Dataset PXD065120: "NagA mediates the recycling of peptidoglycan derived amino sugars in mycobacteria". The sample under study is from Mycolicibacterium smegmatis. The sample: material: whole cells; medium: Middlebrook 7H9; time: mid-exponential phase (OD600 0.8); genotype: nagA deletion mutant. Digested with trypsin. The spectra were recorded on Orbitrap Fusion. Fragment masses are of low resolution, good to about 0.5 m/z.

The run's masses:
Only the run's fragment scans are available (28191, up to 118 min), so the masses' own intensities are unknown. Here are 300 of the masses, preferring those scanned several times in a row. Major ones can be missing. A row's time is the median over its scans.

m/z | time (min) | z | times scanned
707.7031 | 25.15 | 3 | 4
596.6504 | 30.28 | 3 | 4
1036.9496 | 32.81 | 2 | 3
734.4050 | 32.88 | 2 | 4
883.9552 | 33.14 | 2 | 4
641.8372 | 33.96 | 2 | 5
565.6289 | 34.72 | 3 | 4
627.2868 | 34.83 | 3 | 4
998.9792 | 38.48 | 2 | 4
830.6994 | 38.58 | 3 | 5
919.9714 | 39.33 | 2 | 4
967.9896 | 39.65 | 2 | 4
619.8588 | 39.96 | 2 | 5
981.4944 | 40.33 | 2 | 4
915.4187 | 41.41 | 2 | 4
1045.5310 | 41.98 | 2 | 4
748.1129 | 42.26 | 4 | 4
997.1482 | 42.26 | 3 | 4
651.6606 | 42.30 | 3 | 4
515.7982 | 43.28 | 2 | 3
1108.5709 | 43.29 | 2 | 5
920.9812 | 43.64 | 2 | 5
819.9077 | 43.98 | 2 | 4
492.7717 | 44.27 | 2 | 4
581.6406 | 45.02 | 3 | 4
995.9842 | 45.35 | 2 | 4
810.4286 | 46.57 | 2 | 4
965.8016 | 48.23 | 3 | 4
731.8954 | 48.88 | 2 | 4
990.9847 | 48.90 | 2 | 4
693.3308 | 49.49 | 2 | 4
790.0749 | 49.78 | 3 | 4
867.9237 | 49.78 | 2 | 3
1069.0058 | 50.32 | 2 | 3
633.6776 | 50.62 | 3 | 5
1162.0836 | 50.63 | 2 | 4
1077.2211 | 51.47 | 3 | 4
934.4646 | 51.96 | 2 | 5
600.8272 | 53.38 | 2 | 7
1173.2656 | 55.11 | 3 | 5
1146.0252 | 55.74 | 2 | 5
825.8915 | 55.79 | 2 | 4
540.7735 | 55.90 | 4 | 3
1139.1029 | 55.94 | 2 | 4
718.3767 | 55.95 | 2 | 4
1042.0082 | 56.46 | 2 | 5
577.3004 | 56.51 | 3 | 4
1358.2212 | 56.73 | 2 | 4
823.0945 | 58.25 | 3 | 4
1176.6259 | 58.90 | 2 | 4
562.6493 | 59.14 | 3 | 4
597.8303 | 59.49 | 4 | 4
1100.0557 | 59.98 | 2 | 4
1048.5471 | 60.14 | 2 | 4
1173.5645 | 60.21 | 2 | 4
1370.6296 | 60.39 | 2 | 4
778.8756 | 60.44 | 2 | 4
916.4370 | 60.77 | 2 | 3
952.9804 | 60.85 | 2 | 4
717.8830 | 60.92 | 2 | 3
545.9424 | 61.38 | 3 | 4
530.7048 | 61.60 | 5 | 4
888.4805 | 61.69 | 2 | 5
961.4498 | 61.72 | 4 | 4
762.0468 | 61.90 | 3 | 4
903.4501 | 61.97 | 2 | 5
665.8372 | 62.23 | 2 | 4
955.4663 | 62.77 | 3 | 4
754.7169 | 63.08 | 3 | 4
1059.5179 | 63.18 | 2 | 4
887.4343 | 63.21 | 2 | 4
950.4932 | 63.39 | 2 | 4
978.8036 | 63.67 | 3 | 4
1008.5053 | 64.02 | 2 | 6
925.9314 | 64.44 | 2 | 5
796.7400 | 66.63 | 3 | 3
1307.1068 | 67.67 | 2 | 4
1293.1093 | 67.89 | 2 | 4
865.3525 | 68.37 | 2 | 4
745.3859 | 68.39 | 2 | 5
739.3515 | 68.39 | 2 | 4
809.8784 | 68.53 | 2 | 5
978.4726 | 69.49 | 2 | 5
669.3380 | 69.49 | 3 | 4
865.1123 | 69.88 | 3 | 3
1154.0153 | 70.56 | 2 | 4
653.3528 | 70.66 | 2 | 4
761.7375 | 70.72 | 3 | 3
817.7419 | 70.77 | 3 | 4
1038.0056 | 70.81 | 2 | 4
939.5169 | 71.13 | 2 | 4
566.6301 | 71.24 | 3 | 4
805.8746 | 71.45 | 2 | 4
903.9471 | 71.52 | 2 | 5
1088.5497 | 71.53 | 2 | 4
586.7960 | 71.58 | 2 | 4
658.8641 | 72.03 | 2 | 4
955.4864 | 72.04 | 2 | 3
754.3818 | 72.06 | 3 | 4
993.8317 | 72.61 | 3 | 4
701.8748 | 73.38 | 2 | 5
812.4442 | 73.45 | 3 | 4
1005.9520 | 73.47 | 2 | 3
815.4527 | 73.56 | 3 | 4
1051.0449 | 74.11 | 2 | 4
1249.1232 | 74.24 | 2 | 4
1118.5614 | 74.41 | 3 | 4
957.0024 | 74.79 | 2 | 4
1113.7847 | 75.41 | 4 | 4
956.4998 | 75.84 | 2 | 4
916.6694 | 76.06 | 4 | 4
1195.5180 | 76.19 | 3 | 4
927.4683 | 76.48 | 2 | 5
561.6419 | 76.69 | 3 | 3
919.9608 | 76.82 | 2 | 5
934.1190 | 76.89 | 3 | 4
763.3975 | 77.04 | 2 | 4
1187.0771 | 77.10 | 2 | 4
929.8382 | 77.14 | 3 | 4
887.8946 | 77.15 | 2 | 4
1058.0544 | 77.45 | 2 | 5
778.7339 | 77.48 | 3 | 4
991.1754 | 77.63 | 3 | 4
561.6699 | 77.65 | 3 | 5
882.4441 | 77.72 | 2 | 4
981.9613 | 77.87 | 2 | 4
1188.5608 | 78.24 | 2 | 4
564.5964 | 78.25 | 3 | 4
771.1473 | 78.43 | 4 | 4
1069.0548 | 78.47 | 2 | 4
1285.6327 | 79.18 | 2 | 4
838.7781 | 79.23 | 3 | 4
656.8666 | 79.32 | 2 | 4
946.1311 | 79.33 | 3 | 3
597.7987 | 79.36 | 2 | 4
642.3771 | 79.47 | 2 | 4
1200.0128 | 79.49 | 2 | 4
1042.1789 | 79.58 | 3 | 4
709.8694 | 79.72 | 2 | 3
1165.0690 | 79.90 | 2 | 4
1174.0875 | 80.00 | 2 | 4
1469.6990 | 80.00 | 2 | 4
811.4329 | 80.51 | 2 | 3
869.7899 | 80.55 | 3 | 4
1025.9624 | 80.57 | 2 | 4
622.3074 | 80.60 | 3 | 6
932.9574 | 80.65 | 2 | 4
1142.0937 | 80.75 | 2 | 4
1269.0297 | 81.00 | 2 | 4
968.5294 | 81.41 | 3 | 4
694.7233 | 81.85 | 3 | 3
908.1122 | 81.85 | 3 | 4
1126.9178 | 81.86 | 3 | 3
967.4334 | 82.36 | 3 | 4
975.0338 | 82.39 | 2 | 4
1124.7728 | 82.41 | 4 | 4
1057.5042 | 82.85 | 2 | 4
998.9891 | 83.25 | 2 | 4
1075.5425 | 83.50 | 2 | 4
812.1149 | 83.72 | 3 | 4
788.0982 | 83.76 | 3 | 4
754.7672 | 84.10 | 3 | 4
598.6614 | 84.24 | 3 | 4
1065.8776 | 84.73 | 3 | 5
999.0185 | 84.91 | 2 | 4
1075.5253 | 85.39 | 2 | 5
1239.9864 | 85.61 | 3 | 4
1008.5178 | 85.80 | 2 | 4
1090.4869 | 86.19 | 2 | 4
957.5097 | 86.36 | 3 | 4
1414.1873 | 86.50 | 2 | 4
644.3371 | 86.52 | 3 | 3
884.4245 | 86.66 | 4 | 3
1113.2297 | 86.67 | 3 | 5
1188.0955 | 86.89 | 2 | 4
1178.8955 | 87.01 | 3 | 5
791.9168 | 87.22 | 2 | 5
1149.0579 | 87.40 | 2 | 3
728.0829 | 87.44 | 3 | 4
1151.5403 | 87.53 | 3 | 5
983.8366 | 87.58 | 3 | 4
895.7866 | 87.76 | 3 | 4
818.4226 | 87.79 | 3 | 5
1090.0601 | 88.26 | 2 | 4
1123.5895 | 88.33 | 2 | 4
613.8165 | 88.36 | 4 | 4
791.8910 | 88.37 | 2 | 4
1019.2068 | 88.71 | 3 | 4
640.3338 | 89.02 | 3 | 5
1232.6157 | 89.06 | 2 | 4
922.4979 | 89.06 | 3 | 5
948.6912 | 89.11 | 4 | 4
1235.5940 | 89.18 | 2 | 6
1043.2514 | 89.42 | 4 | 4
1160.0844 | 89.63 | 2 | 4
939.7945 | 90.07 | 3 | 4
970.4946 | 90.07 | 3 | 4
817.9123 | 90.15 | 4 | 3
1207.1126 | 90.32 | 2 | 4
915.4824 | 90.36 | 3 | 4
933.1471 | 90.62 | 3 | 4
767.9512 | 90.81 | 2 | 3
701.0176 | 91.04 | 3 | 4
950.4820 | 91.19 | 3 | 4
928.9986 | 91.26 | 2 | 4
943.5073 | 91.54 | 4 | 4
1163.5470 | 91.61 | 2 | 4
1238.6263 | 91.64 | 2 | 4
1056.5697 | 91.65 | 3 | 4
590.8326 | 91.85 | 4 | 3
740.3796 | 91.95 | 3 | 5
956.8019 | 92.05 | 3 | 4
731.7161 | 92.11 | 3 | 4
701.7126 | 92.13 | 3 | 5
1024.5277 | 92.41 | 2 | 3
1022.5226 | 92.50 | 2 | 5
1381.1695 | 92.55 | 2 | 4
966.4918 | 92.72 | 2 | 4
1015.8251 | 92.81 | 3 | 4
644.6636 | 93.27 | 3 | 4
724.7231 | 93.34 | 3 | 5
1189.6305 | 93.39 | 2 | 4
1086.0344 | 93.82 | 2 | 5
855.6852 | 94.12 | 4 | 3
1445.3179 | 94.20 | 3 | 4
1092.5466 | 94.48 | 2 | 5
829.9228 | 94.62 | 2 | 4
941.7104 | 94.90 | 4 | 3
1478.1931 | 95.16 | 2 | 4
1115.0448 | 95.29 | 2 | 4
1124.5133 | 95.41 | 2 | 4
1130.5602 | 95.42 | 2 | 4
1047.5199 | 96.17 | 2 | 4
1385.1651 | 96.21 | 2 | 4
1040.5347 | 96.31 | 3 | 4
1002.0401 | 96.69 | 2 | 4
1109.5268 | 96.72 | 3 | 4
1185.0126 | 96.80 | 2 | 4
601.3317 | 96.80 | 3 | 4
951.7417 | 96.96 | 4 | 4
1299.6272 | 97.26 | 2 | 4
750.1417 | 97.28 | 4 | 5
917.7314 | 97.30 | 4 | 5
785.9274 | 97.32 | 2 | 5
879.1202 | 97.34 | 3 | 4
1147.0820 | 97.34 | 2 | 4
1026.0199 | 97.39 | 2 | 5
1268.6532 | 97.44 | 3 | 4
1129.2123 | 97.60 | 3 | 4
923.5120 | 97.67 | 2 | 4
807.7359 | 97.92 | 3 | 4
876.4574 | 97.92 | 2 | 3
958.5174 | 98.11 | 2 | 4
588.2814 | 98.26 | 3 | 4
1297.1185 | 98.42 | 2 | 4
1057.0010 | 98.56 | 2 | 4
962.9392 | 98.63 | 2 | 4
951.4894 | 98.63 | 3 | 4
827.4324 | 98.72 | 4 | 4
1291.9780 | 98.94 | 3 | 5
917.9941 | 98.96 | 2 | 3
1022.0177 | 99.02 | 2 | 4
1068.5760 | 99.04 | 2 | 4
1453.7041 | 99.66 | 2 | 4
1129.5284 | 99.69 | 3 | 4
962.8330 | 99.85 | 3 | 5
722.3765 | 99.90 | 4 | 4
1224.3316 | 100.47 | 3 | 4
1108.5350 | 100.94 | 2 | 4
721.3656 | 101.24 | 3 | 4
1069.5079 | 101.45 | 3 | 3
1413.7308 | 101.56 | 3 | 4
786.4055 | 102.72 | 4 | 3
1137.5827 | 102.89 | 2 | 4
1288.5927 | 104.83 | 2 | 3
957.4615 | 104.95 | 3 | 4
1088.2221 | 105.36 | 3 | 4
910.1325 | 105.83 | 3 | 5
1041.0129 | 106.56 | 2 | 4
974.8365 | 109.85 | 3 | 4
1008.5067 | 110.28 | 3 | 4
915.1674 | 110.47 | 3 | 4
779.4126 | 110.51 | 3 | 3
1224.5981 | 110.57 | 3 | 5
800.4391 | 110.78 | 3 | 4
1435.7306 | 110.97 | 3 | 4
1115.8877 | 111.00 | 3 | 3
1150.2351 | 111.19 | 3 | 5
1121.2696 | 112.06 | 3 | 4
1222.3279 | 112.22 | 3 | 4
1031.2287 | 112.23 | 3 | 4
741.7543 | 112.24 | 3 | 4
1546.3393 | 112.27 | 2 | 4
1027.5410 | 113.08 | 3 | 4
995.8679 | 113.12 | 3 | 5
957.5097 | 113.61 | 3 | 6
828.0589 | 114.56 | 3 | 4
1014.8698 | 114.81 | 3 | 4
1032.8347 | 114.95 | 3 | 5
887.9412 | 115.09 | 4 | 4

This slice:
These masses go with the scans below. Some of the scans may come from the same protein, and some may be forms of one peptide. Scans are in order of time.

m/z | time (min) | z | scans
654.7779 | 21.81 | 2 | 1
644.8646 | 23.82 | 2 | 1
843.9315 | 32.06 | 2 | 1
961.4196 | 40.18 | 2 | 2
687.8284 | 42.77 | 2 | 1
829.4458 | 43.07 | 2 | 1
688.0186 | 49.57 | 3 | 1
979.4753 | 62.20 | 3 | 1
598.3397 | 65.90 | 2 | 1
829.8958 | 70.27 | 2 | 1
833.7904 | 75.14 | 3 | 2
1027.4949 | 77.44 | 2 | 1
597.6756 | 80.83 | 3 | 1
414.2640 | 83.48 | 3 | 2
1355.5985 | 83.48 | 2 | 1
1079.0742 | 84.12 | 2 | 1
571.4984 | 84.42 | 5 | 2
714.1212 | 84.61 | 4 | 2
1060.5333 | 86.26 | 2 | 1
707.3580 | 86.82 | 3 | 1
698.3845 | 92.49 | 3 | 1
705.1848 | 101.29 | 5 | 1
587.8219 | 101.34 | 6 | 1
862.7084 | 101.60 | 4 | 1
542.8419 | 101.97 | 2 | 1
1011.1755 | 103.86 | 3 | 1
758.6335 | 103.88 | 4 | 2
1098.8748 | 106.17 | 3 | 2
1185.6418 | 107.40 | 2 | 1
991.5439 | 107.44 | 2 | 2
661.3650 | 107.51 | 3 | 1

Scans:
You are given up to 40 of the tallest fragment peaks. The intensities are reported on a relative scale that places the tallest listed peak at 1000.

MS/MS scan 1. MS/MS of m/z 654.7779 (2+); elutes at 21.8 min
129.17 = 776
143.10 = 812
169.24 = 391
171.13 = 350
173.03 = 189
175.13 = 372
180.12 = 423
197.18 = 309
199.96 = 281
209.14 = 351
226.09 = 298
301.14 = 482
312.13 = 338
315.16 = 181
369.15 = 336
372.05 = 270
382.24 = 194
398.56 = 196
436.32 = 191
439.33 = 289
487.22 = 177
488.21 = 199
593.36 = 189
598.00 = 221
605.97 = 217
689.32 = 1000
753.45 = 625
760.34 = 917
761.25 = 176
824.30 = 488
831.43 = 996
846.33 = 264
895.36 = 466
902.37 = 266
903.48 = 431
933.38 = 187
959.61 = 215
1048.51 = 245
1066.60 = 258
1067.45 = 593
Candidate: GLDGAAASDDM[Oxidation]NR [high]
Protein: Cobaltochelatase, CobN subunit (cobN, A0QZ17)
Fragment ions:
a2 143.10
b2 171.13
y1 175.13
a4 315.16
y3 436.32
y8-H2O²⁺ 439.33
y6 753.45
y7 824.30
y8 895.36

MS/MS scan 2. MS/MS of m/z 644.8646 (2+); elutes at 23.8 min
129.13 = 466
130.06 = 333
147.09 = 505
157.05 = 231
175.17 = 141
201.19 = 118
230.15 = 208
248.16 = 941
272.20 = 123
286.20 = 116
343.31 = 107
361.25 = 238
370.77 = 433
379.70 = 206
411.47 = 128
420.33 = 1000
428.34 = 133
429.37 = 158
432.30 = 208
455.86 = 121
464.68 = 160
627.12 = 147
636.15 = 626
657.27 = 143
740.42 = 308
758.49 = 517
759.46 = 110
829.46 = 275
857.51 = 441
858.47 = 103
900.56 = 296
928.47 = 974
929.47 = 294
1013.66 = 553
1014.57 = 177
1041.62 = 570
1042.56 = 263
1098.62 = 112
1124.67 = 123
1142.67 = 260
Candidate: RAAETGATVALTK [high]
Protein: Ornithine carbamoyltransferase (argF, A0QYS8)
Fragment ions:
a1 129.13
y1 147.09
y2-H2O 230.15
y2 248.16
y3-H2O or y7-H2O²⁺ 343.31
y3 361.25
b8²⁺ 379.70
b4 428.34
b9²⁺ 429.37
y4 432.30
precursor-H2O²⁺ 636.15
b7 657.27
b8-H2O 740.42
b8 758.49
b8 isotope 759.46
a9 829.46
b9 857.51
b9 isotope 858.47
b10 928.47
b10 isotope 929.47
b11 1041.62
b11 isotope 1042.56
b12-H2O 1124.67
b12 1142.67

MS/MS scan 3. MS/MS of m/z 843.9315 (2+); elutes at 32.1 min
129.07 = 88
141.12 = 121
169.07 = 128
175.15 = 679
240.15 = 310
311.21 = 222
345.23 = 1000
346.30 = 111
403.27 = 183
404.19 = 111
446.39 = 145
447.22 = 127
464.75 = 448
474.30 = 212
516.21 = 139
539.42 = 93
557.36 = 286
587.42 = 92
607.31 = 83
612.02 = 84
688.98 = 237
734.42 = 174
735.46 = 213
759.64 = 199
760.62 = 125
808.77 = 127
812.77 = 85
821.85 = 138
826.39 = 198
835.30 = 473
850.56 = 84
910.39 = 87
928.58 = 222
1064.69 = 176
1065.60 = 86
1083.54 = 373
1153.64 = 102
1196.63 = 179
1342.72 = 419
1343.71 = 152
Candidate: APAAYIGDNTRPDAVR [high]
Protein: Cobaltochelatase, CobN subunit (cobN, A0QZ17)
Fragment ions:
a2 141.12
b2 169.07
y1 175.15
b3 240.15
b4 311.21
y3 345.23
y8²⁺ 464.75
b5 474.30
y5-H2O 539.42
y5 557.36
b6 587.42
y11²⁺ 607.31
y12²⁺ 688.98
y15²⁺ 808.77
precursor-H2O²⁺ 835.30
y8 928.58
y10-NH3 1083.54
y11-NH3 1196.63
b13 1342.72
b13 isotope 1343.71

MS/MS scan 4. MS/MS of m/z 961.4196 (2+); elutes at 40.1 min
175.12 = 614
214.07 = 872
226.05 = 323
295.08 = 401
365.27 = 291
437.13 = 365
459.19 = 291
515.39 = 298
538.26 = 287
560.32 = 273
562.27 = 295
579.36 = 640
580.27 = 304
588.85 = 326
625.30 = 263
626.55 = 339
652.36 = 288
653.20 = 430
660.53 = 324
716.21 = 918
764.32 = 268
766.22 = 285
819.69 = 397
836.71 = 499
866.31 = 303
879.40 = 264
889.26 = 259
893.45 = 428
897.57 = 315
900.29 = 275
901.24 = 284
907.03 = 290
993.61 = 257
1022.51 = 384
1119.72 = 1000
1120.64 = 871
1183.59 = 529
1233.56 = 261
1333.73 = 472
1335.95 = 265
Candidate: FM[Oxidation]NESNPWALHGM[Oxidation]AER [high]
Protein: Cobaltochelatase, CobN subunit (cobN, A0QZ17)
Fragment ions:
y1 175.12
b2 295.08
b4 538.26
y5-NH3 562.27
y5 579.36
y5 isotope 580.27
b5 625.30
y6 716.21
y8 900.29
b8 1022.51
y10 1183.59

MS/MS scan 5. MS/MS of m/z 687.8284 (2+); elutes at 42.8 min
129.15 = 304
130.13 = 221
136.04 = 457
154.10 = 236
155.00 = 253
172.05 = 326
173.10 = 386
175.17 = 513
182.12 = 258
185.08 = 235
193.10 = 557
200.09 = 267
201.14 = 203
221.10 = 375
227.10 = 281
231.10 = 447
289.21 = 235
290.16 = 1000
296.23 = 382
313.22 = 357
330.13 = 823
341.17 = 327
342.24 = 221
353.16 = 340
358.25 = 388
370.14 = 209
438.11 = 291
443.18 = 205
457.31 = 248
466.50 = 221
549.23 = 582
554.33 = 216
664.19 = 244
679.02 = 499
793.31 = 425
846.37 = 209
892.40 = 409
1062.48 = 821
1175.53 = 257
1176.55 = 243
Candidate: QALGLVEDGSDDR [high]
Protein: Cobaltochelatase, CobN subunit (cobN, A0QZ17)
Fragment ions:
a2 172.05
y1 175.17
b2-H2O 182.12
b2 200.09
y2 290.16
b3-NH3 296.23
b3 313.22
b4-NH3 353.16
b4 370.14
y5 549.23
a6 554.33
y6 664.19
precursor-H2O²⁺ 679.02
y7 793.31
y8 892.40
y10 1062.48
y11 1175.53

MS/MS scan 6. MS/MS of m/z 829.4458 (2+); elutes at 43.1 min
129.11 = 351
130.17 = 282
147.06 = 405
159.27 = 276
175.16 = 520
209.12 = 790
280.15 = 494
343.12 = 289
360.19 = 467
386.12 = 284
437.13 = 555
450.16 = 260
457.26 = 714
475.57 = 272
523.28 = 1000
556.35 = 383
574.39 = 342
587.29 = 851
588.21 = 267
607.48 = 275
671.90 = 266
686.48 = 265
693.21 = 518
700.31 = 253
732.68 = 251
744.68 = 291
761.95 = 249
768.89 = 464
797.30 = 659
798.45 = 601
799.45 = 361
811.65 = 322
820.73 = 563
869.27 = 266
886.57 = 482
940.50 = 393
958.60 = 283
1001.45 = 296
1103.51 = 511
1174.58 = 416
Candidate: AHATLVDHLIPPM[Oxidation]AR [fairly high]
Protein: Cobaltochelatase, CobN subunit (cobN, A0QZ17)
Fragment ions:
y1 175.16
b2 209.12
b3 280.15
y5 587.29
y5 isotope 588.21
y6 700.31
precursor-H2O²⁺ 820.73
b9-H2O 940.50
b9 958.60

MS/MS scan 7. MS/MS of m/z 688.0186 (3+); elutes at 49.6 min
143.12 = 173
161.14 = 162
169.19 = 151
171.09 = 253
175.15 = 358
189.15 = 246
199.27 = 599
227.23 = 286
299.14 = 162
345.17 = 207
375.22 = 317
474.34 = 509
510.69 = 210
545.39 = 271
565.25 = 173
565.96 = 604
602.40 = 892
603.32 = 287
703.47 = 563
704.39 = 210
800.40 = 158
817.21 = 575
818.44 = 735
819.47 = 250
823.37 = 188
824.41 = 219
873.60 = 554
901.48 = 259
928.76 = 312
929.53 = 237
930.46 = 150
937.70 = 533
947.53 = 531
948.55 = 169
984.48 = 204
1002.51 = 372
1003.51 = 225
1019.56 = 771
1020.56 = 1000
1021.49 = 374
Candidate: STQLGREETLEDTGAVLSR [high]
Protein: Ornithine carbamoyltransferase (argF, A0QYS8)
Fragment ions:
a2 161.14
b2-H2O 171.09
y1 175.15
b2 189.15
b3-H2O 299.14
y3 375.22
y4 474.34
y5 545.39
y6 602.40
y6 isotope 603.32
y7 703.47
y7 isotope 704.39
y8-H2O 800.40
y15²⁺ 817.21
y8 818.44
y8 isotope 819.47
y16²⁺ 873.60
b8 901.48
y17²⁺ 937.70
y9 947.53
y9 isotope 948.55
b9-H2O 984.48
b9 1002.51
b9 isotope 1003.51

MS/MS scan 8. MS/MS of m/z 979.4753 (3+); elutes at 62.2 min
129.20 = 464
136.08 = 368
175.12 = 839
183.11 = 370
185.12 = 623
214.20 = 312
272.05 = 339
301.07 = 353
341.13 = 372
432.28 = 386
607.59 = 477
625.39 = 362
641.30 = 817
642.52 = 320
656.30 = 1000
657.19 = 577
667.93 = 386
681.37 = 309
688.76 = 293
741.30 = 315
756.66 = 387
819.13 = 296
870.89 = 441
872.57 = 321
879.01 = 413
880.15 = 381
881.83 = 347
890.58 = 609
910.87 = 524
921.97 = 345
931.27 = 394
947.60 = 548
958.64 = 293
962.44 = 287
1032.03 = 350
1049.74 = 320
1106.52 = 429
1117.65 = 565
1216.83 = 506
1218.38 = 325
Candidate: GFGENPVAIYHDPDLPPSHHYLAAYR [fairly high]
Protein: Cobaltochelatase, CobN subunit (cobN, A0QZ17)
Fragment ions:
immonium Y 136.08
y1 175.12
y6 756.66
y14²⁺ 819.13
b17²⁺ 910.87
y9 1117.65
y21²⁺ 1216.83

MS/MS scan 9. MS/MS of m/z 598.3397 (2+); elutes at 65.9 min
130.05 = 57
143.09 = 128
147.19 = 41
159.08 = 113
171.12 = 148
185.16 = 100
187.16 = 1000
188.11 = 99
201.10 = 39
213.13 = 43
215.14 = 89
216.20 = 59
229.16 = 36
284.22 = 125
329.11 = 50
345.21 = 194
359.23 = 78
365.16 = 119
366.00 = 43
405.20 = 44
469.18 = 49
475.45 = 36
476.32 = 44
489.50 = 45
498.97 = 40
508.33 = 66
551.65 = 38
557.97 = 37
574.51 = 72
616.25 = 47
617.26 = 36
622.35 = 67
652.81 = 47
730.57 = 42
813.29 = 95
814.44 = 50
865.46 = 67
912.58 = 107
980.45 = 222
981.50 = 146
Candidate: VALVFSAYPTK [high]
Protein: Cobaltochelatase, CobN subunit (cobN, A0QZ17)
Fragment ions:
y1-NH3 130.05
a2 143.09
y1 147.19
b2 171.12
b3 284.22
y3 345.21
b4-H2O 365.16
y4 508.33
y7 813.29
y7 isotope 814.44
y8 912.58

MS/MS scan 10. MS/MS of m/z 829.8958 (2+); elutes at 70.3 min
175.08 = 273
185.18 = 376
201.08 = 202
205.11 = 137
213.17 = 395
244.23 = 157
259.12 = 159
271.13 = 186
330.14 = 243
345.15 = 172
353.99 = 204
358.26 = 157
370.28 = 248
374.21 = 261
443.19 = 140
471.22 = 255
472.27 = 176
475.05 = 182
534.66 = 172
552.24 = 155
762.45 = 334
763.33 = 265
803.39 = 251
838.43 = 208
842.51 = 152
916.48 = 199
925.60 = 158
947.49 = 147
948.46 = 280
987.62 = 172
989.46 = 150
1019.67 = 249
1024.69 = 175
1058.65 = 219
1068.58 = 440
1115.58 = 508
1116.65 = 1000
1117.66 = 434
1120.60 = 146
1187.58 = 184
Candidate: GM[Oxidation]WAEPEPATLDGLR [fairly high]
Protein: Cobaltochelatase, CobN subunit (cobN, A0QZ17)
Fragment ions:
y1 175.08
b2 205.11
y2-NH3 271.13
y3 345.15
y4-NH3 443.19
y8 842.51
y10 1068.58

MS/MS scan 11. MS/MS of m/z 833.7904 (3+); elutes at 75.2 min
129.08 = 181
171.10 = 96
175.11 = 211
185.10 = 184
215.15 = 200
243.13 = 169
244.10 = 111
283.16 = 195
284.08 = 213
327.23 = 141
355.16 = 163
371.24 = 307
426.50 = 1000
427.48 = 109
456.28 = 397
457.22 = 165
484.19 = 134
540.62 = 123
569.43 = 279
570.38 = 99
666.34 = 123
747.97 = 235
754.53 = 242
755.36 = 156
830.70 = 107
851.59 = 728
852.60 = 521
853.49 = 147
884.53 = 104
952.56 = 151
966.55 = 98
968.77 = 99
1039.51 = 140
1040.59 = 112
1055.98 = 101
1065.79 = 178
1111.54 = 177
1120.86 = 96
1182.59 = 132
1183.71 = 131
Candidate: LEQLLDEHANVSALDPGKLPAIR [fairly high]
Protein: Cobaltochelatase, CobN subunit (cobN, A0QZ17)
Fragment ions:
y1 175.11
a2 215.15
b2 243.13
b3 371.24
y8²⁺ 426.50
y4 456.28
y4 isotope 457.22
y10²⁺ 540.62
y5 569.43
y5 isotope 570.38
b12-H2O²⁺ 666.34
y7 754.53
y8 851.59
y9 966.55

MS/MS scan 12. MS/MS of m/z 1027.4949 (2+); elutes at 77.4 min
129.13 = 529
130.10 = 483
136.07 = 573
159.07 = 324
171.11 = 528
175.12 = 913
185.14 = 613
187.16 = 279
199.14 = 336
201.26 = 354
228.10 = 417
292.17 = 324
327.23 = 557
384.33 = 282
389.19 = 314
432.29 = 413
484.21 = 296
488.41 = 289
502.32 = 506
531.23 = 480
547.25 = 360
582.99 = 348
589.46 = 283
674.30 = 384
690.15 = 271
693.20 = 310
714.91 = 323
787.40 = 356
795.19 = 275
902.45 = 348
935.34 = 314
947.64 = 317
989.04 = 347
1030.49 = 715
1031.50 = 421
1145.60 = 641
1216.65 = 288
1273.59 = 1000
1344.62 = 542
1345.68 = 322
Candidate: VVQYGYAGADGADVADIVDR [high]
Protein: Replicative DNA helicase (dnaB, I7FPC4)
Fragment ions:
immonium Y 136.07
a2 171.11
y1 175.12
b2 199.14
b3 327.23
y3 389.19
y4-H2O 484.21
y4 502.32
b5 547.25
y7 787.40
y8 902.45
y10 1030.49
y10 isotope 1031.50
y11 1145.60
y12 1216.65
y13 1273.59
y14 1344.62
y14 isotope 1345.68

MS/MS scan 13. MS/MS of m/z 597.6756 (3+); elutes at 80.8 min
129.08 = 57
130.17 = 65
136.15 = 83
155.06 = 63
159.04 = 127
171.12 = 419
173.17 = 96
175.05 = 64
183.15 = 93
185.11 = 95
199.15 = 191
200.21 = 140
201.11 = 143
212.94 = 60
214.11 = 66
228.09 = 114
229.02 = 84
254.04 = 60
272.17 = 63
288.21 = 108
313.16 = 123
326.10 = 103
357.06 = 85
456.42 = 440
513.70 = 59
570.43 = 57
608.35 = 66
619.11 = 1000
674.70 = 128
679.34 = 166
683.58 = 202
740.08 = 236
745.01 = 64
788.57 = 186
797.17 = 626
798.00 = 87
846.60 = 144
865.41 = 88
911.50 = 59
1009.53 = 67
Candidate: VVNLEPIDLAELGRPR [high]
Protein: Cobaltochelatase, CobN subunit (cobN, A0QZ17)
Fragment ions:
a2 171.12
y1 175.05
b2 199.15
y2-H2O 254.04
y2 272.17
b3 313.16
y8²⁺ 456.42
y9²⁺ 513.70
y10²⁺ 570.43
y11²⁺ 619.11
y12-H2O²⁺ or y12-NH3²⁺ 674.70
y12²⁺ 683.58
y13²⁺ 740.08
y14²⁺ 797.17
y15²⁺ 846.60
y8 911.50
y9-NH3 1009.53

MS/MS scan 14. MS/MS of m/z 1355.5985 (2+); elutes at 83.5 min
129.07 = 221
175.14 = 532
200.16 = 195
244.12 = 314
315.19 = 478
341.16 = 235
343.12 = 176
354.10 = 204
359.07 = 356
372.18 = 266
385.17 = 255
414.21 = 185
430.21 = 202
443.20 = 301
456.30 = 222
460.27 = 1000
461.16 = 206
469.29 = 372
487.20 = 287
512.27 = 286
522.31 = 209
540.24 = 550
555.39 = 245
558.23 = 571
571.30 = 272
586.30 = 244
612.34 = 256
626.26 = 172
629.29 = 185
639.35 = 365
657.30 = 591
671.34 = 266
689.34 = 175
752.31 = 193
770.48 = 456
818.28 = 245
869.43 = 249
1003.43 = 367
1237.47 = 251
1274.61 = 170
Candidate: AGADGADVLVTDTWTSM[Oxidation]GQENDGLDR [high]
Protein: Ornithine carbamoyltransferase (argF, A0QYS8)
Fragment ions:
b2 129.07
y1 175.14
b3 200.16
b4 315.19
b5-H2O 354.10
b5 372.18
y3-H2O 385.17
b6 443.20
y4 460.27
y4 isotope 461.16
b7-H2O 540.24
b7 558.23
a8 629.29
b8-H2O 639.35
b8 657.30
y6-H2O 671.34
y6 689.34
b9-H2O 752.31
b9 770.48
y7 818.28
b10 869.43
y9 1003.43
y11 1237.47

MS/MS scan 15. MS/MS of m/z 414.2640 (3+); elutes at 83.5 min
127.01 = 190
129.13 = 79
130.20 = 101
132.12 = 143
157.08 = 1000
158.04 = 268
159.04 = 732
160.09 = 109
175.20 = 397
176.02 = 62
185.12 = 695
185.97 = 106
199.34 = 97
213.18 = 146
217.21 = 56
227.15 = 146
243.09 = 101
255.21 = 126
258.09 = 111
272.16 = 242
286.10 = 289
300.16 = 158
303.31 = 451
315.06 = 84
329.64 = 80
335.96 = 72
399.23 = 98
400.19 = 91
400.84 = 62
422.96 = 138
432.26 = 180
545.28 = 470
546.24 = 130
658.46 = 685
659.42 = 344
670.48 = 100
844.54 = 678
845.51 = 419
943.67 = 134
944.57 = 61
Candidate: ALLVWLLEKR [high]
Protein: Ornithine carbamoyltransferase (argF, A0QYS8)
Fragment ions:
a2 or y1-H2O 157.08
immonium W 159.04
y1 175.20
b2 185.12
b4²⁺ 199.34
y2 303.31
y5²⁺ 329.64
y6²⁺ 422.96
y3 432.26
y4 545.28
y4 isotope 546.24
y5 658.46
y5 isotope 659.42
y6 844.54
y6 isotope 845.51
y7 943.67
y7 isotope 944.57

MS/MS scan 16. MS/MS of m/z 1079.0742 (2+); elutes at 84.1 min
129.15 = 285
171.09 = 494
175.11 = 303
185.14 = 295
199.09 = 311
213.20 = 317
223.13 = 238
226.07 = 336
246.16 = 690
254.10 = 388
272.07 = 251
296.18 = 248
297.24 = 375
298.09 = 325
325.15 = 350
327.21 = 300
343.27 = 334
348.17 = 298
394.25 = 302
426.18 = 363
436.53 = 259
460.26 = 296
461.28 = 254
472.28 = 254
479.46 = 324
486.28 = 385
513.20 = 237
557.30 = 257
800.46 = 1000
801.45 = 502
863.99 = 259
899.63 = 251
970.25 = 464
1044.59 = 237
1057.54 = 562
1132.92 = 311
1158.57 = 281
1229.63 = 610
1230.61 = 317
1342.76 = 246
Relative to scan 3, the neutral mass is about 470.29 Da heavier. Recurring here: that scan's y1 and y5. Moved by the same mass: scan 3's b6 to 1057.54 (b11 here).
Candidate: ALTGKAPAAYIGDNTRPDAVR [fairly high]; or AVATPGVAFIATSAVPENVDAR at M+1 [very low]
More than one peptide fits the precursor and some of the fragments.
Protein: Cobaltochelatase, CobN subunit (cobN, A0QZ17)
Fragment ions (first sequence):
y1 175.11
b2 185.14
b4-H2O 325.15
y3-H2O 327.21
b4 343.27
y4 460.26
y5 557.30
b11 1057.54
b13 1229.63
b13 isotope 1230.61

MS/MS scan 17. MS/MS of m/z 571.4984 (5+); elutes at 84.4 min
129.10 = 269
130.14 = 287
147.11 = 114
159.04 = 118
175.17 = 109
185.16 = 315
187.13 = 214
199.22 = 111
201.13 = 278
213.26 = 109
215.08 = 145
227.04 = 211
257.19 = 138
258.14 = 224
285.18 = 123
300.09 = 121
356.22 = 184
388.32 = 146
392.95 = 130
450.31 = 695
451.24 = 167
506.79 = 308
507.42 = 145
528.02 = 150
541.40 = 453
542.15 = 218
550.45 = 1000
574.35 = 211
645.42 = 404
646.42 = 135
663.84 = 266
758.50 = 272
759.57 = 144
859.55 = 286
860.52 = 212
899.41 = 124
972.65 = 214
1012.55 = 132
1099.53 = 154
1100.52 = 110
Candidate: HFLRDDDLSPEEQAEVLTLAADLKK [high]
Protein: Ornithine carbamoyltransferase (argF, A0QYS8)
Fragment ions:
y1-H2O 129.10
y1-NH3 130.14
y1 147.11
a2 or y2-H2O 257.19
y2-NH3 258.14
b2 285.18
y3 388.32
b6²⁺ 392.95
b7²⁺ 450.31
b8²⁺ 506.79
b9-H2O²⁺ 541.40
b9²⁺ 550.45
y5 574.35
y6 645.42
y6 isotope 646.42
y7 758.50
y7 isotope 759.57
y8 859.55
b7 899.41
y9 972.65
b8 1012.55
b9 1099.53
b9 isotope 1100.52

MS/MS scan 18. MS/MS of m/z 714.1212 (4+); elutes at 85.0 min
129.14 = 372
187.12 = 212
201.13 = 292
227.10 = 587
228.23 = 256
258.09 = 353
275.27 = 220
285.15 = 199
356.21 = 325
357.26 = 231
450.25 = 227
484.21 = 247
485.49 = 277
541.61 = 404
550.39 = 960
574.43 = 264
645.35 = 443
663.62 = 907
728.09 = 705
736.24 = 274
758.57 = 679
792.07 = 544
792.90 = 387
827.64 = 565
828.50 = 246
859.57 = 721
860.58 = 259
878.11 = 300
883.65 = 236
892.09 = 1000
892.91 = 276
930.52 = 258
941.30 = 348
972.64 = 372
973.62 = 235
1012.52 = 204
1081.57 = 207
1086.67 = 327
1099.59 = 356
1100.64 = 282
Same neutral mass as scan 17, in a different charge state. Recurring here: scan 17's b8, b9, b9²⁺, y5, y6, y7, y8 and y9.
Candidate: HFLRDDDLSPEEQAEVLTLAADLKK [high]
Protein: Ornithine carbamoyltransferase (argF, A0QYS8)
Fragment ions:
y1-H2O 129.14
y2 275.27
b2 285.15
b7²⁺ 450.25
b9²⁺ 550.39
y5 574.43
y6 645.35
b11²⁺ 663.62
b12²⁺ 728.09
y7 758.57
b13²⁺ 792.07
b14²⁺ 827.64
y8 859.57
y8 isotope 860.58
y16²⁺ 878.11
b15²⁺ 892.09
b16²⁺ 941.30
y9 972.64
y9 isotope 973.62
b8 1012.52
b9-H2O 1081.57
b9 1099.59
b9 isotope 1100.64

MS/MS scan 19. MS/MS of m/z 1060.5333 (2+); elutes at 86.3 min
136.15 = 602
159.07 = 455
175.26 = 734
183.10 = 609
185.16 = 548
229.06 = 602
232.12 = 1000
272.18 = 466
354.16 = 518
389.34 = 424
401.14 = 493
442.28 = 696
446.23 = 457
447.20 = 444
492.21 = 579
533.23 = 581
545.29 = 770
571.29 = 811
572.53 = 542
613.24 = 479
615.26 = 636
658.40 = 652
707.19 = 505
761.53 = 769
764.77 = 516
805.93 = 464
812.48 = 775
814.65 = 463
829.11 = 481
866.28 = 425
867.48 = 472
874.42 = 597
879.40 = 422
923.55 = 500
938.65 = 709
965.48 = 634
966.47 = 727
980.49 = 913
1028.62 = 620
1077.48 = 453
Candidate: FSFEM[Oxidation]GIAQLGGHAIVVDGR [fairly high]
Protein: Ornithine carbamoyltransferase (argF, A0QYS8)
Fragment ions:
y1 175.26
y2 232.12
a3 354.16
y4 446.23
y5 545.29
y6 658.40
y9 923.55
y10 980.49

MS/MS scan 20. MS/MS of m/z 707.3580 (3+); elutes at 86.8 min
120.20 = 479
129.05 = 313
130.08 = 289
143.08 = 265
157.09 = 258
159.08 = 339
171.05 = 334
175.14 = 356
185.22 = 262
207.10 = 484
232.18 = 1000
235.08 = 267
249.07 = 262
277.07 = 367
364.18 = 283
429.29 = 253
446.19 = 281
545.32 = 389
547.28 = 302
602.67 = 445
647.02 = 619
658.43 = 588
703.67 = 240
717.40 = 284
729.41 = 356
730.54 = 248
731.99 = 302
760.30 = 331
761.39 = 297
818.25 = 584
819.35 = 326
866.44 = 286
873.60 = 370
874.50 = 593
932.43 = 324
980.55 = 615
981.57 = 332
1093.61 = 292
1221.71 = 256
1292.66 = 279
Same neutral mass as scan 19, in a different charge state. Shared peaks include that scan's y1, y2, y4, y5, y6 and y10.
Candidate: FSFEM[Oxidation]GIAQLGGHAIVVDGR [high]
Protein: Ornithine carbamoyltransferase (argF, A0QYS8)
Fragment ions:
immonium F 120.20
y1-H2O 157.09
y1 175.14
a2 207.10
y2 232.18
b2 235.08
b3-H2O 364.18
y4-NH3 429.29
y4 446.19
y5 545.32
y11²⁺ 547.28
y13²⁺ 647.02
y6 658.43
y14²⁺ 703.67
y7 729.41
b14²⁺ or y15²⁺ 731.99
y8 866.44
y10 980.55
y10 isotope 981.57
y11 1093.61
y12 1221.71
y13 1292.66

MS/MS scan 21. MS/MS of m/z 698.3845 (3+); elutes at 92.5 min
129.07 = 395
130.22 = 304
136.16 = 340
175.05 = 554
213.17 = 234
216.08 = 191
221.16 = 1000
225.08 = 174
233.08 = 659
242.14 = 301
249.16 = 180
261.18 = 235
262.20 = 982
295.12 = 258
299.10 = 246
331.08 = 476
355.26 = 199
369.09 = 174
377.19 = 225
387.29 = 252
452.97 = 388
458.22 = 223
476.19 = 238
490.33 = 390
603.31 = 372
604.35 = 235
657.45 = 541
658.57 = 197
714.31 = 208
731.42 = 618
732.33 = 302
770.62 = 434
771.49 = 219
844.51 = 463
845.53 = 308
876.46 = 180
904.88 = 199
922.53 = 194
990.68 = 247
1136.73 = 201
Candidate: IFGSKPGTYGAGLLQLIDSR [high]
Protein: Cobaltochelatase, CobN subunit (cobN, A0QZ17)
Fragment ions:
immonium Y 136.16
y1 175.05
a2 233.08
b2 261.18
y2 262.20
y3 377.19
b4-H2O 387.29
b9²⁺ 476.19
y4 490.33
y5 603.31
y6-NH3 714.31
y6 731.42
y6 isotope 732.33
y7 844.51
y7 isotope 845.53
y19²⁺ 990.68
b12 1136.73

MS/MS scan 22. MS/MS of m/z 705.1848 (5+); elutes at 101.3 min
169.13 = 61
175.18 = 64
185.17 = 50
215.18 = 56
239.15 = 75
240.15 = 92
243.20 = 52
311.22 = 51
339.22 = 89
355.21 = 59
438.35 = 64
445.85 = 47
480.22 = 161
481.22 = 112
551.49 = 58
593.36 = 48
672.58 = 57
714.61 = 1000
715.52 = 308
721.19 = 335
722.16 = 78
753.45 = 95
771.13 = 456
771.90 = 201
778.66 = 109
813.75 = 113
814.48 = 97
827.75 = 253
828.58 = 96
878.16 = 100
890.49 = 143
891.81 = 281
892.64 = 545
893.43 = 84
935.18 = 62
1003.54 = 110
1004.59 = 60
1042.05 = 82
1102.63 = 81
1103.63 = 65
Candidate: VRPFRPFQVNADLLELADPAAVVLHC[Carbamidomethyl]LPAHR [high]
Protein: Ornithine carbamoyltransferase (argF, A0QYS8)
Fragment ions:
y1 175.18
b2-NH3 239.15
y7²⁺ 445.85
y4 480.22
y5 593.36
y12²⁺ 672.58
b12²⁺ 714.61
y13²⁺ or b19-H2O³⁺ 721.19
y6 or b6 753.45
b13²⁺ 771.13
y14²⁺ 778.66
y15²⁺ 813.75
b14²⁺ 827.75
b24³⁺ 878.16
y7 890.49
b15²⁺ 891.81
y17²⁺ 935.18
y8 1003.54
y8 isotope 1004.59
b18²⁺ 1042.05
y9 1102.63
y9 isotope 1103.63

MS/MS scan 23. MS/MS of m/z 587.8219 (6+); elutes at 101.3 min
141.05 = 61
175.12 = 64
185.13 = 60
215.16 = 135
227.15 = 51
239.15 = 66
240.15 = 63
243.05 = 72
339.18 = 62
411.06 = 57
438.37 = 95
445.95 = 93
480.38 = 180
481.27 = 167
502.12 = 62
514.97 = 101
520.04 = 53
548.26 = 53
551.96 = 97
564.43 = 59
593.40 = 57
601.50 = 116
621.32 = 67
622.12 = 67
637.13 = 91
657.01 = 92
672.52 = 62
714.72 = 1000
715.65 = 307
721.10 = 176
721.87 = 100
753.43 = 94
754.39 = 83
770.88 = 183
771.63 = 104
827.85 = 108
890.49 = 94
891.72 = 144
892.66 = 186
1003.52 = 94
Same neutral mass as scan 22, in a different charge state and at about the same time. Shared peaks include scan 22's b14²⁺, y1, y4, y5, y7, y7²⁺, y8 and y12²⁺.
Candidate: VRPFRPFQVNADLLELADPAAVVLHC[Carbamidomethyl]LPAHR [high]
Protein: Ornithine carbamoyltransferase (argF, A0QYS8)
Fragment ions:
y1 175.12
b2-NH3 239.15
y7²⁺ 445.95
y4 480.38
b8²⁺ 514.97
y9²⁺ 551.96
b9²⁺ 564.43
y5 593.40
y10²⁺ 601.50
b10²⁺ 621.32
y11²⁺ 637.13
b11²⁺ 657.01
y12²⁺ 672.52
b12²⁺ 714.72
y13²⁺ 721.10
y6 or b6 753.43
b13²⁺ 770.88
b14²⁺ 827.85
y7 890.49
y8 1003.52

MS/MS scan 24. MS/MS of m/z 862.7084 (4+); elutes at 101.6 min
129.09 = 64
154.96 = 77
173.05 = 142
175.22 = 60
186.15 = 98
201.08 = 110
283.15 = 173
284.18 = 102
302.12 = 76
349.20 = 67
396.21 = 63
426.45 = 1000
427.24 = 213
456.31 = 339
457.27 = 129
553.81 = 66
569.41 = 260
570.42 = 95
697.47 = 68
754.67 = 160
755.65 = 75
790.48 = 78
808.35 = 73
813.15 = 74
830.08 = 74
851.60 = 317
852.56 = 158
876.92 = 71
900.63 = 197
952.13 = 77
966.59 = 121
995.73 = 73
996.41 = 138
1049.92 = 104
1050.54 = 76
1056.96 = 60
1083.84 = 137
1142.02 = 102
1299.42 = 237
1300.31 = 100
Against scan 11, the neutral mass is about 948.46 Da heavier. Recurring here: scan 11's y1, y4, y5, y7, y8, y8²⁺ and y9.
Candidate: AETYGDIAKLEQLLDEHANVSALDPGKLPAIR [fairly high]
Protein: Cobaltochelatase, CobN subunit (cobN, A0QZ17)
Fragment ions:
a2 173.05
y1 175.22
b2 201.08
b3 302.12
y6²⁺ 349.20
y8²⁺ 426.45
y4 456.31
y4 isotope 457.27
y16³⁺ 553.81
y5 569.41
y5 isotope 570.42
y6 697.47
y7 754.67
y7 isotope 755.65
y16²⁺ 830.08
y8 851.60
y8 isotope 852.56
y25³⁺ 900.63
y18²⁺ 952.13
y9 966.59
y29³⁺ 1049.92
b24²⁺ 1299.42

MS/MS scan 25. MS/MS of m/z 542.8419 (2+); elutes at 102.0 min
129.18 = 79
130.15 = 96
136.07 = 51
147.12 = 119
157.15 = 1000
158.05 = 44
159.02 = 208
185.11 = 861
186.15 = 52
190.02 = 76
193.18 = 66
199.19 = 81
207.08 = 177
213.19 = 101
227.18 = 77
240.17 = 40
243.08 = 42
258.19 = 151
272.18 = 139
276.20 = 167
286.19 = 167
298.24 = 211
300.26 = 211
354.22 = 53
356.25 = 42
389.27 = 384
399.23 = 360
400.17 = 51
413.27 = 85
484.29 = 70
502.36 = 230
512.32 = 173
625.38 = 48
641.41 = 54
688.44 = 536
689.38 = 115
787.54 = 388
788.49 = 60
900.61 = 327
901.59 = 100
Compared with scan 15, the neutral mass is about 156.10 Da lighter. Recurring here: scan 15's b2. Shifted by that mass: that scan's y2 to 147.12 (y1 here), y3 to 276.20 (y2 here), y4 to 389.27 (y3 here), y5 to 502.36 (y4 here), y6 to 688.44 (y5 here).
Candidate: ALLVWLLEK [high]
Protein: Ornithine carbamoyltransferase (argF, A0QYS8)
Fragment ions:
y1-H2O 129.18
y1-NH3 130.15
y1 147.12
a2 157.15
immonium W 159.02
b2 185.11
y2-H2O 258.19
y2 276.20
b3 298.24
y3 389.27
y4-H2O 484.29
y4 502.36
y5 688.44
y5 isotope 689.38
y6 787.54
y6 isotope 788.49
y7 900.61
y7 isotope 901.59

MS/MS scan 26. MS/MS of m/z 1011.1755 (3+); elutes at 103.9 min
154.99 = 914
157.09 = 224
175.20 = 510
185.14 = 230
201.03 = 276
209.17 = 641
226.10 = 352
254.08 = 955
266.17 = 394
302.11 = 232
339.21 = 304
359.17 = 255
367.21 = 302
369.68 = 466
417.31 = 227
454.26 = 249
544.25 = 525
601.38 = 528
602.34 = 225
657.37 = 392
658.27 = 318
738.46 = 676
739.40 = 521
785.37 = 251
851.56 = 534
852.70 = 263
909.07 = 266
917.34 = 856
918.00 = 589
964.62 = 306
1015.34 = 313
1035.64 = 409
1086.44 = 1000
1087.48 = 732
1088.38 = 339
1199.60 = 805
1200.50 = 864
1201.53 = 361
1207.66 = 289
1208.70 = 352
Candidate: AHGYDLGADDAIPGVISGDGDALIHALIER [high]
Protein: Cobaltochelatase, CobN subunit (cobN, A0QZ17)
Fragment ions:
y1-H2O 157.09
y1 175.20
b2 209.17
b3 266.17
y3 417.31
b5 544.25
y5 601.38
y5 isotope 602.34
b6 657.37
y6 738.46
b8 785.37
y7 851.56
y7 isotope 852.70
y18²⁺ 917.34
y8 964.62
b10 1015.34
y9 1035.64
b11 1086.44
b11 isotope 1087.48
b12 1199.60
y11 1207.66

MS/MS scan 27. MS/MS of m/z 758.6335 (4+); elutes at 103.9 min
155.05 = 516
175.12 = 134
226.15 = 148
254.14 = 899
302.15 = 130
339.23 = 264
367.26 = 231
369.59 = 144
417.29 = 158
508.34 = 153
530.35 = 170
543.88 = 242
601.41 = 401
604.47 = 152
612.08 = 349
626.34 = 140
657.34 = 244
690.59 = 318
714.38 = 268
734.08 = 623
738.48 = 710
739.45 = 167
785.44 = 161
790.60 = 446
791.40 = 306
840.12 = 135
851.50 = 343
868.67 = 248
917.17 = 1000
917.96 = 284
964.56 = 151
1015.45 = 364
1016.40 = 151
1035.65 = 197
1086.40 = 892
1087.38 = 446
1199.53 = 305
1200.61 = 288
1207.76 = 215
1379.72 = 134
The same neutral mass as scan 26, at another charge and at about the same time. Shared peaks include that scan's y3, y5, y6, y7, y8, y9, y11 and y18²⁺.
Candidate: AHGYDLGADDAIPGVISGDGDALIHALIER [high]
Protein: Cobaltochelatase, CobN subunit (cobN, A0QZ17)
Fragment ions:
y1 175.12
y3 417.29
b10²⁺ 508.34
y4 530.35
b11²⁺ 543.88
y5 601.41
y11²⁺ 604.47
y18³⁺ 612.08
b6 657.34
y13²⁺ 690.59
b7 714.38
y14²⁺ 734.08
y6 738.48
y6 isotope 739.45
b8 785.44
y15²⁺ 790.60
y16²⁺ 840.12
y7 851.50
y17²⁺ 868.67
y18²⁺ 917.17
y8 964.56
b10 1015.45
b10 isotope 1016.40
y9 1035.65
b11 1086.40
b11 isotope 1087.38
b12 1199.53
b12 isotope 1200.61
y11 1207.76
y13 1379.72

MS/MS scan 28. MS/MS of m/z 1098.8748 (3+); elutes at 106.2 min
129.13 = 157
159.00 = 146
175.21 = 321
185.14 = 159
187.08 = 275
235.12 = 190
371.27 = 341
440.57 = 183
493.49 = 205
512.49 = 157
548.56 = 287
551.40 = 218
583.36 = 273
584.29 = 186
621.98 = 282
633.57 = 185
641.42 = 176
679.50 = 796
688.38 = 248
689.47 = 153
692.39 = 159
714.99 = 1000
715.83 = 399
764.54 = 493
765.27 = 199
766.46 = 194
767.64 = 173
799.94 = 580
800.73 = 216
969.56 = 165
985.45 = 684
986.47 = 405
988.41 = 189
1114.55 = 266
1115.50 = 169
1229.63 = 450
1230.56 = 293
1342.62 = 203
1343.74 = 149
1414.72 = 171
Candidate: DAFPHVVTM[Oxidation]LDDAVALVAALDEPAEHNYVR [fairly high]
Protein: Cobaltochelatase, CobN subunit (cobN, A0QZ17)
Fragment ions:
y1 175.21
b2 187.08
y8²⁺ 493.49
y4 551.40
b11²⁺ 621.98
b12²⁺ 679.50
y5 688.38
b13²⁺ 714.99
b14²⁺ 764.54
b15²⁺ 799.94
y18²⁺ 969.56
y8 985.45
y8 isotope 986.47
y9 1114.55
y9 isotope 1115.50
y10 1229.63
y10 isotope 1230.56
y11 1342.62
y11 isotope 1343.74

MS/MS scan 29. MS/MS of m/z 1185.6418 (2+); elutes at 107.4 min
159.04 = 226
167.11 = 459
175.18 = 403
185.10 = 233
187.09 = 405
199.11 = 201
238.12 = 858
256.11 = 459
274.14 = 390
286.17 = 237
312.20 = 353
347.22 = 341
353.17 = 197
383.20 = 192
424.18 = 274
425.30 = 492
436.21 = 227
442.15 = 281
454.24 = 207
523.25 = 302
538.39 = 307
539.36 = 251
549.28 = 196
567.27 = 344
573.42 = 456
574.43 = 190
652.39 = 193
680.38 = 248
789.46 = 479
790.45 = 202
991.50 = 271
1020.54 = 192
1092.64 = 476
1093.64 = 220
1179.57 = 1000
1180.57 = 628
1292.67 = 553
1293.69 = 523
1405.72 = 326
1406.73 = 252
Candidate: DAVPSAPTILLLSTSDTDLITAR [high]
Protein: Cobaltochelatase, CobN subunit (cobN, A0QZ17)
Fragment ions:
a2 159.04
y1 175.18
b2 187.09
b3 286.17
y3 347.22
b4 383.20
a5 442.15
b6-H2O 523.25
y5 573.42
y5 isotope 574.43
y7 789.46
y7 isotope 790.45
y9 991.50
y10 or y21²⁺ 1092.64
y11 1179.57
y11 isotope 1180.57
y12 1292.67
y12 isotope 1293.69
y13 1405.72
y13 isotope 1406.73

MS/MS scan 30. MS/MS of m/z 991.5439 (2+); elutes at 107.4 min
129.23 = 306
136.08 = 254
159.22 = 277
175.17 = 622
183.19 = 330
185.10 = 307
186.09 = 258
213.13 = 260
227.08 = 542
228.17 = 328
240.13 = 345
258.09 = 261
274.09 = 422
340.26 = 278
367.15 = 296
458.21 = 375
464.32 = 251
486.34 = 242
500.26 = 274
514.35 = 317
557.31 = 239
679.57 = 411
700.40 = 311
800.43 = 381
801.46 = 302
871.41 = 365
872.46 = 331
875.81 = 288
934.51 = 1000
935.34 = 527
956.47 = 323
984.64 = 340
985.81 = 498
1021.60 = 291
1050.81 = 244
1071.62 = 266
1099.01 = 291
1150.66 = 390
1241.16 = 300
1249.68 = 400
Candidate: LVDGELEELLAGADIAVVR [high]
Protein: Cobaltochelatase, CobN subunit (cobN, A0QZ17)
Fragment ions:
y1 175.17
a2 185.10
b2 213.13
y2 274.09
b4-H2O 367.15
a5 486.34
b5 514.35
y5 557.31
y8 800.43
y9 871.41
y10 984.64

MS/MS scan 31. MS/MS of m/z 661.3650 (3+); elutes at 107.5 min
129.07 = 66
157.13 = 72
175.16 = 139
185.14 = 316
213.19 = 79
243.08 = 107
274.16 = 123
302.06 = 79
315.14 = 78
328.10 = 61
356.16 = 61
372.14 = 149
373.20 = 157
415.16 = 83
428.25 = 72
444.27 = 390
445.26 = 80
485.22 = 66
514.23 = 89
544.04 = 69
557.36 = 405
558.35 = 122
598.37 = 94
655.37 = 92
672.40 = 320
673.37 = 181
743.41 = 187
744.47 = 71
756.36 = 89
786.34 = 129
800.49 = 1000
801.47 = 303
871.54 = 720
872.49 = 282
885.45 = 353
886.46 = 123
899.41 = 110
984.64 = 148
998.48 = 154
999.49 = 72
Same neutral mass as scan 30, at another charge and at about the same time. The peaks in common include that scan's b2, b5, y1, y2, y5, y8, y9 and y10.
Candidate: LVDGELEELLAGADIAVVR [high]
Protein: Cobaltochelatase, CobN subunit (cobN, A0QZ17)
Fragment ions:
y1-H2O 157.13
y1 175.16
a2 185.14
b2 213.19
y2 274.16
b3 328.10
y3-NH3 356.16
y7²⁺ 372.14
y3 373.20
y4 444.27
y4 isotope 445.26
b5 514.23
y5 557.36
y5 isotope 558.35
y6 672.40
y6 isotope 673.37
y7 743.41
y7 isotope 744.47
b7 756.36
y8 800.49
y8 isotope 801.47
y9 871.54
y9 isotope 872.49
b8 or y17²⁺ 885.45
y10 984.64
b9 998.48
b9 isotope 999.49

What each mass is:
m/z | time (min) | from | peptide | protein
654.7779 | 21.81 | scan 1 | GLDGAAASDDM[Oxidation]NR | cobN
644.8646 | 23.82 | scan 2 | RAAETGATVALTK | argF
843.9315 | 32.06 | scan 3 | APAAYIGDNTRPDAVR | cobN
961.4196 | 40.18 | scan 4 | FM[Oxidation]NESNPWALHGM[Oxidation]AER | cobN
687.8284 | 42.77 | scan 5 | QALGLVEDGSDDR | cobN
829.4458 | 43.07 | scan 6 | AHATLVDHLIPPM[Oxidation]AR | cobN
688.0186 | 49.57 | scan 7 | STQLGREETLEDTGAVLSR | argF
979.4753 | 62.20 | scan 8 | GFGENPVAIYHDPDLPPSHHYLAAYR | cobN
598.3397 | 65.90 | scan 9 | VALVFSAYPTK | cobN
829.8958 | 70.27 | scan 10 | GM[Oxidation]WAEPEPATLDGLR | cobN
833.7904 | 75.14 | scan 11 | LEQLLDEHANVSALDPGKLPAIR | cobN
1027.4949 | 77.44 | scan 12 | VVQYGYAGADGADVADIVDR | dnaB
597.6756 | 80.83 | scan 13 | VVNLEPIDLAELGRPR | cobN
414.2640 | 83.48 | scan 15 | ALLVWLLEKR | argF
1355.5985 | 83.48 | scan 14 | AGADGADVLVTDTWTSM[Oxidation]GQENDGLDR | argF
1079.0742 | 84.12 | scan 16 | ALTGKAPAAYIGDNTRPDAVR | cobN
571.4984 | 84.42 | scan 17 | HFLRDDDLSPEEQAEVLTLAADLKK | argF
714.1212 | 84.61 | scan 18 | HFLRDDDLSPEEQAEVLTLAADLKK | argF
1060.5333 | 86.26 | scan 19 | FSFEM[Oxidation]GIAQLGGHAIVVDGR | argF
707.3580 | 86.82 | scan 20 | FSFEM[Oxidation]GIAQLGGHAIVVDGR | argF
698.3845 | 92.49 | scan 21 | IFGSKPGTYGAGLLQLIDSR | cobN
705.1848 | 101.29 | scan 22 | VRPFRPFQVNADLLELADPAAVVLHC[Carbamidomethyl]LPAHR | argF
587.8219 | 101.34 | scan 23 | VRPFRPFQVNADLLELADPAAVVLHC[Carbamidomethyl]LPAHR | argF
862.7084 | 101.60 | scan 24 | AETYGDIAKLEQLLDEHANVSALDPGKLPAIR | cobN
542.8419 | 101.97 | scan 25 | ALLVWLLEK | argF
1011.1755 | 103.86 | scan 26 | AHGYDLGADDAIPGVISGDGDALIHALIER | cobN
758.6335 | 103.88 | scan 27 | AHGYDLGADDAIPGVISGDGDALIHALIER | cobN
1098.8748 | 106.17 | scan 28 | DAFPHVVTM[Oxidation]LDDAVALVAALDEPAEHNYVR | cobN
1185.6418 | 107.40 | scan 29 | DAVPSAPTILLLSTSDTDLITAR | cobN
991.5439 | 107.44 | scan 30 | LVDGELEELLAGADIAVVR | cobN
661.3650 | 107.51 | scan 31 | LVDGELEELLAGADIAVVR | cobN

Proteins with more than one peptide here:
- Scans 1, 3, 4, 5, 6, 8, 9, 10, 11, 13, 16, 21, 24, 26, 27, 28, 29, 30 and 31: 17 peptides of Cobaltochelatase, CobN subunit (cobN, A0QZ17). These scans cover residues 6-28, 42-60, 347-357, 382-411, 493-518, 586-632, 719-731, 899-914, 927-956, 976-995, 1018-1030, 1068-1088, 1162-1177 and 1185-1199 of its 1211 residues.
- Scans 2, 7, 14, 15, 17, 18, 19, 20, 22, 23 and 25: 8 peptides of Ornithine carbamoyltransferase (argF, A0QYS8). These scans cover residues 4-28, 55-93, 197-209, 213-269 and 298-307 of its 307 residues.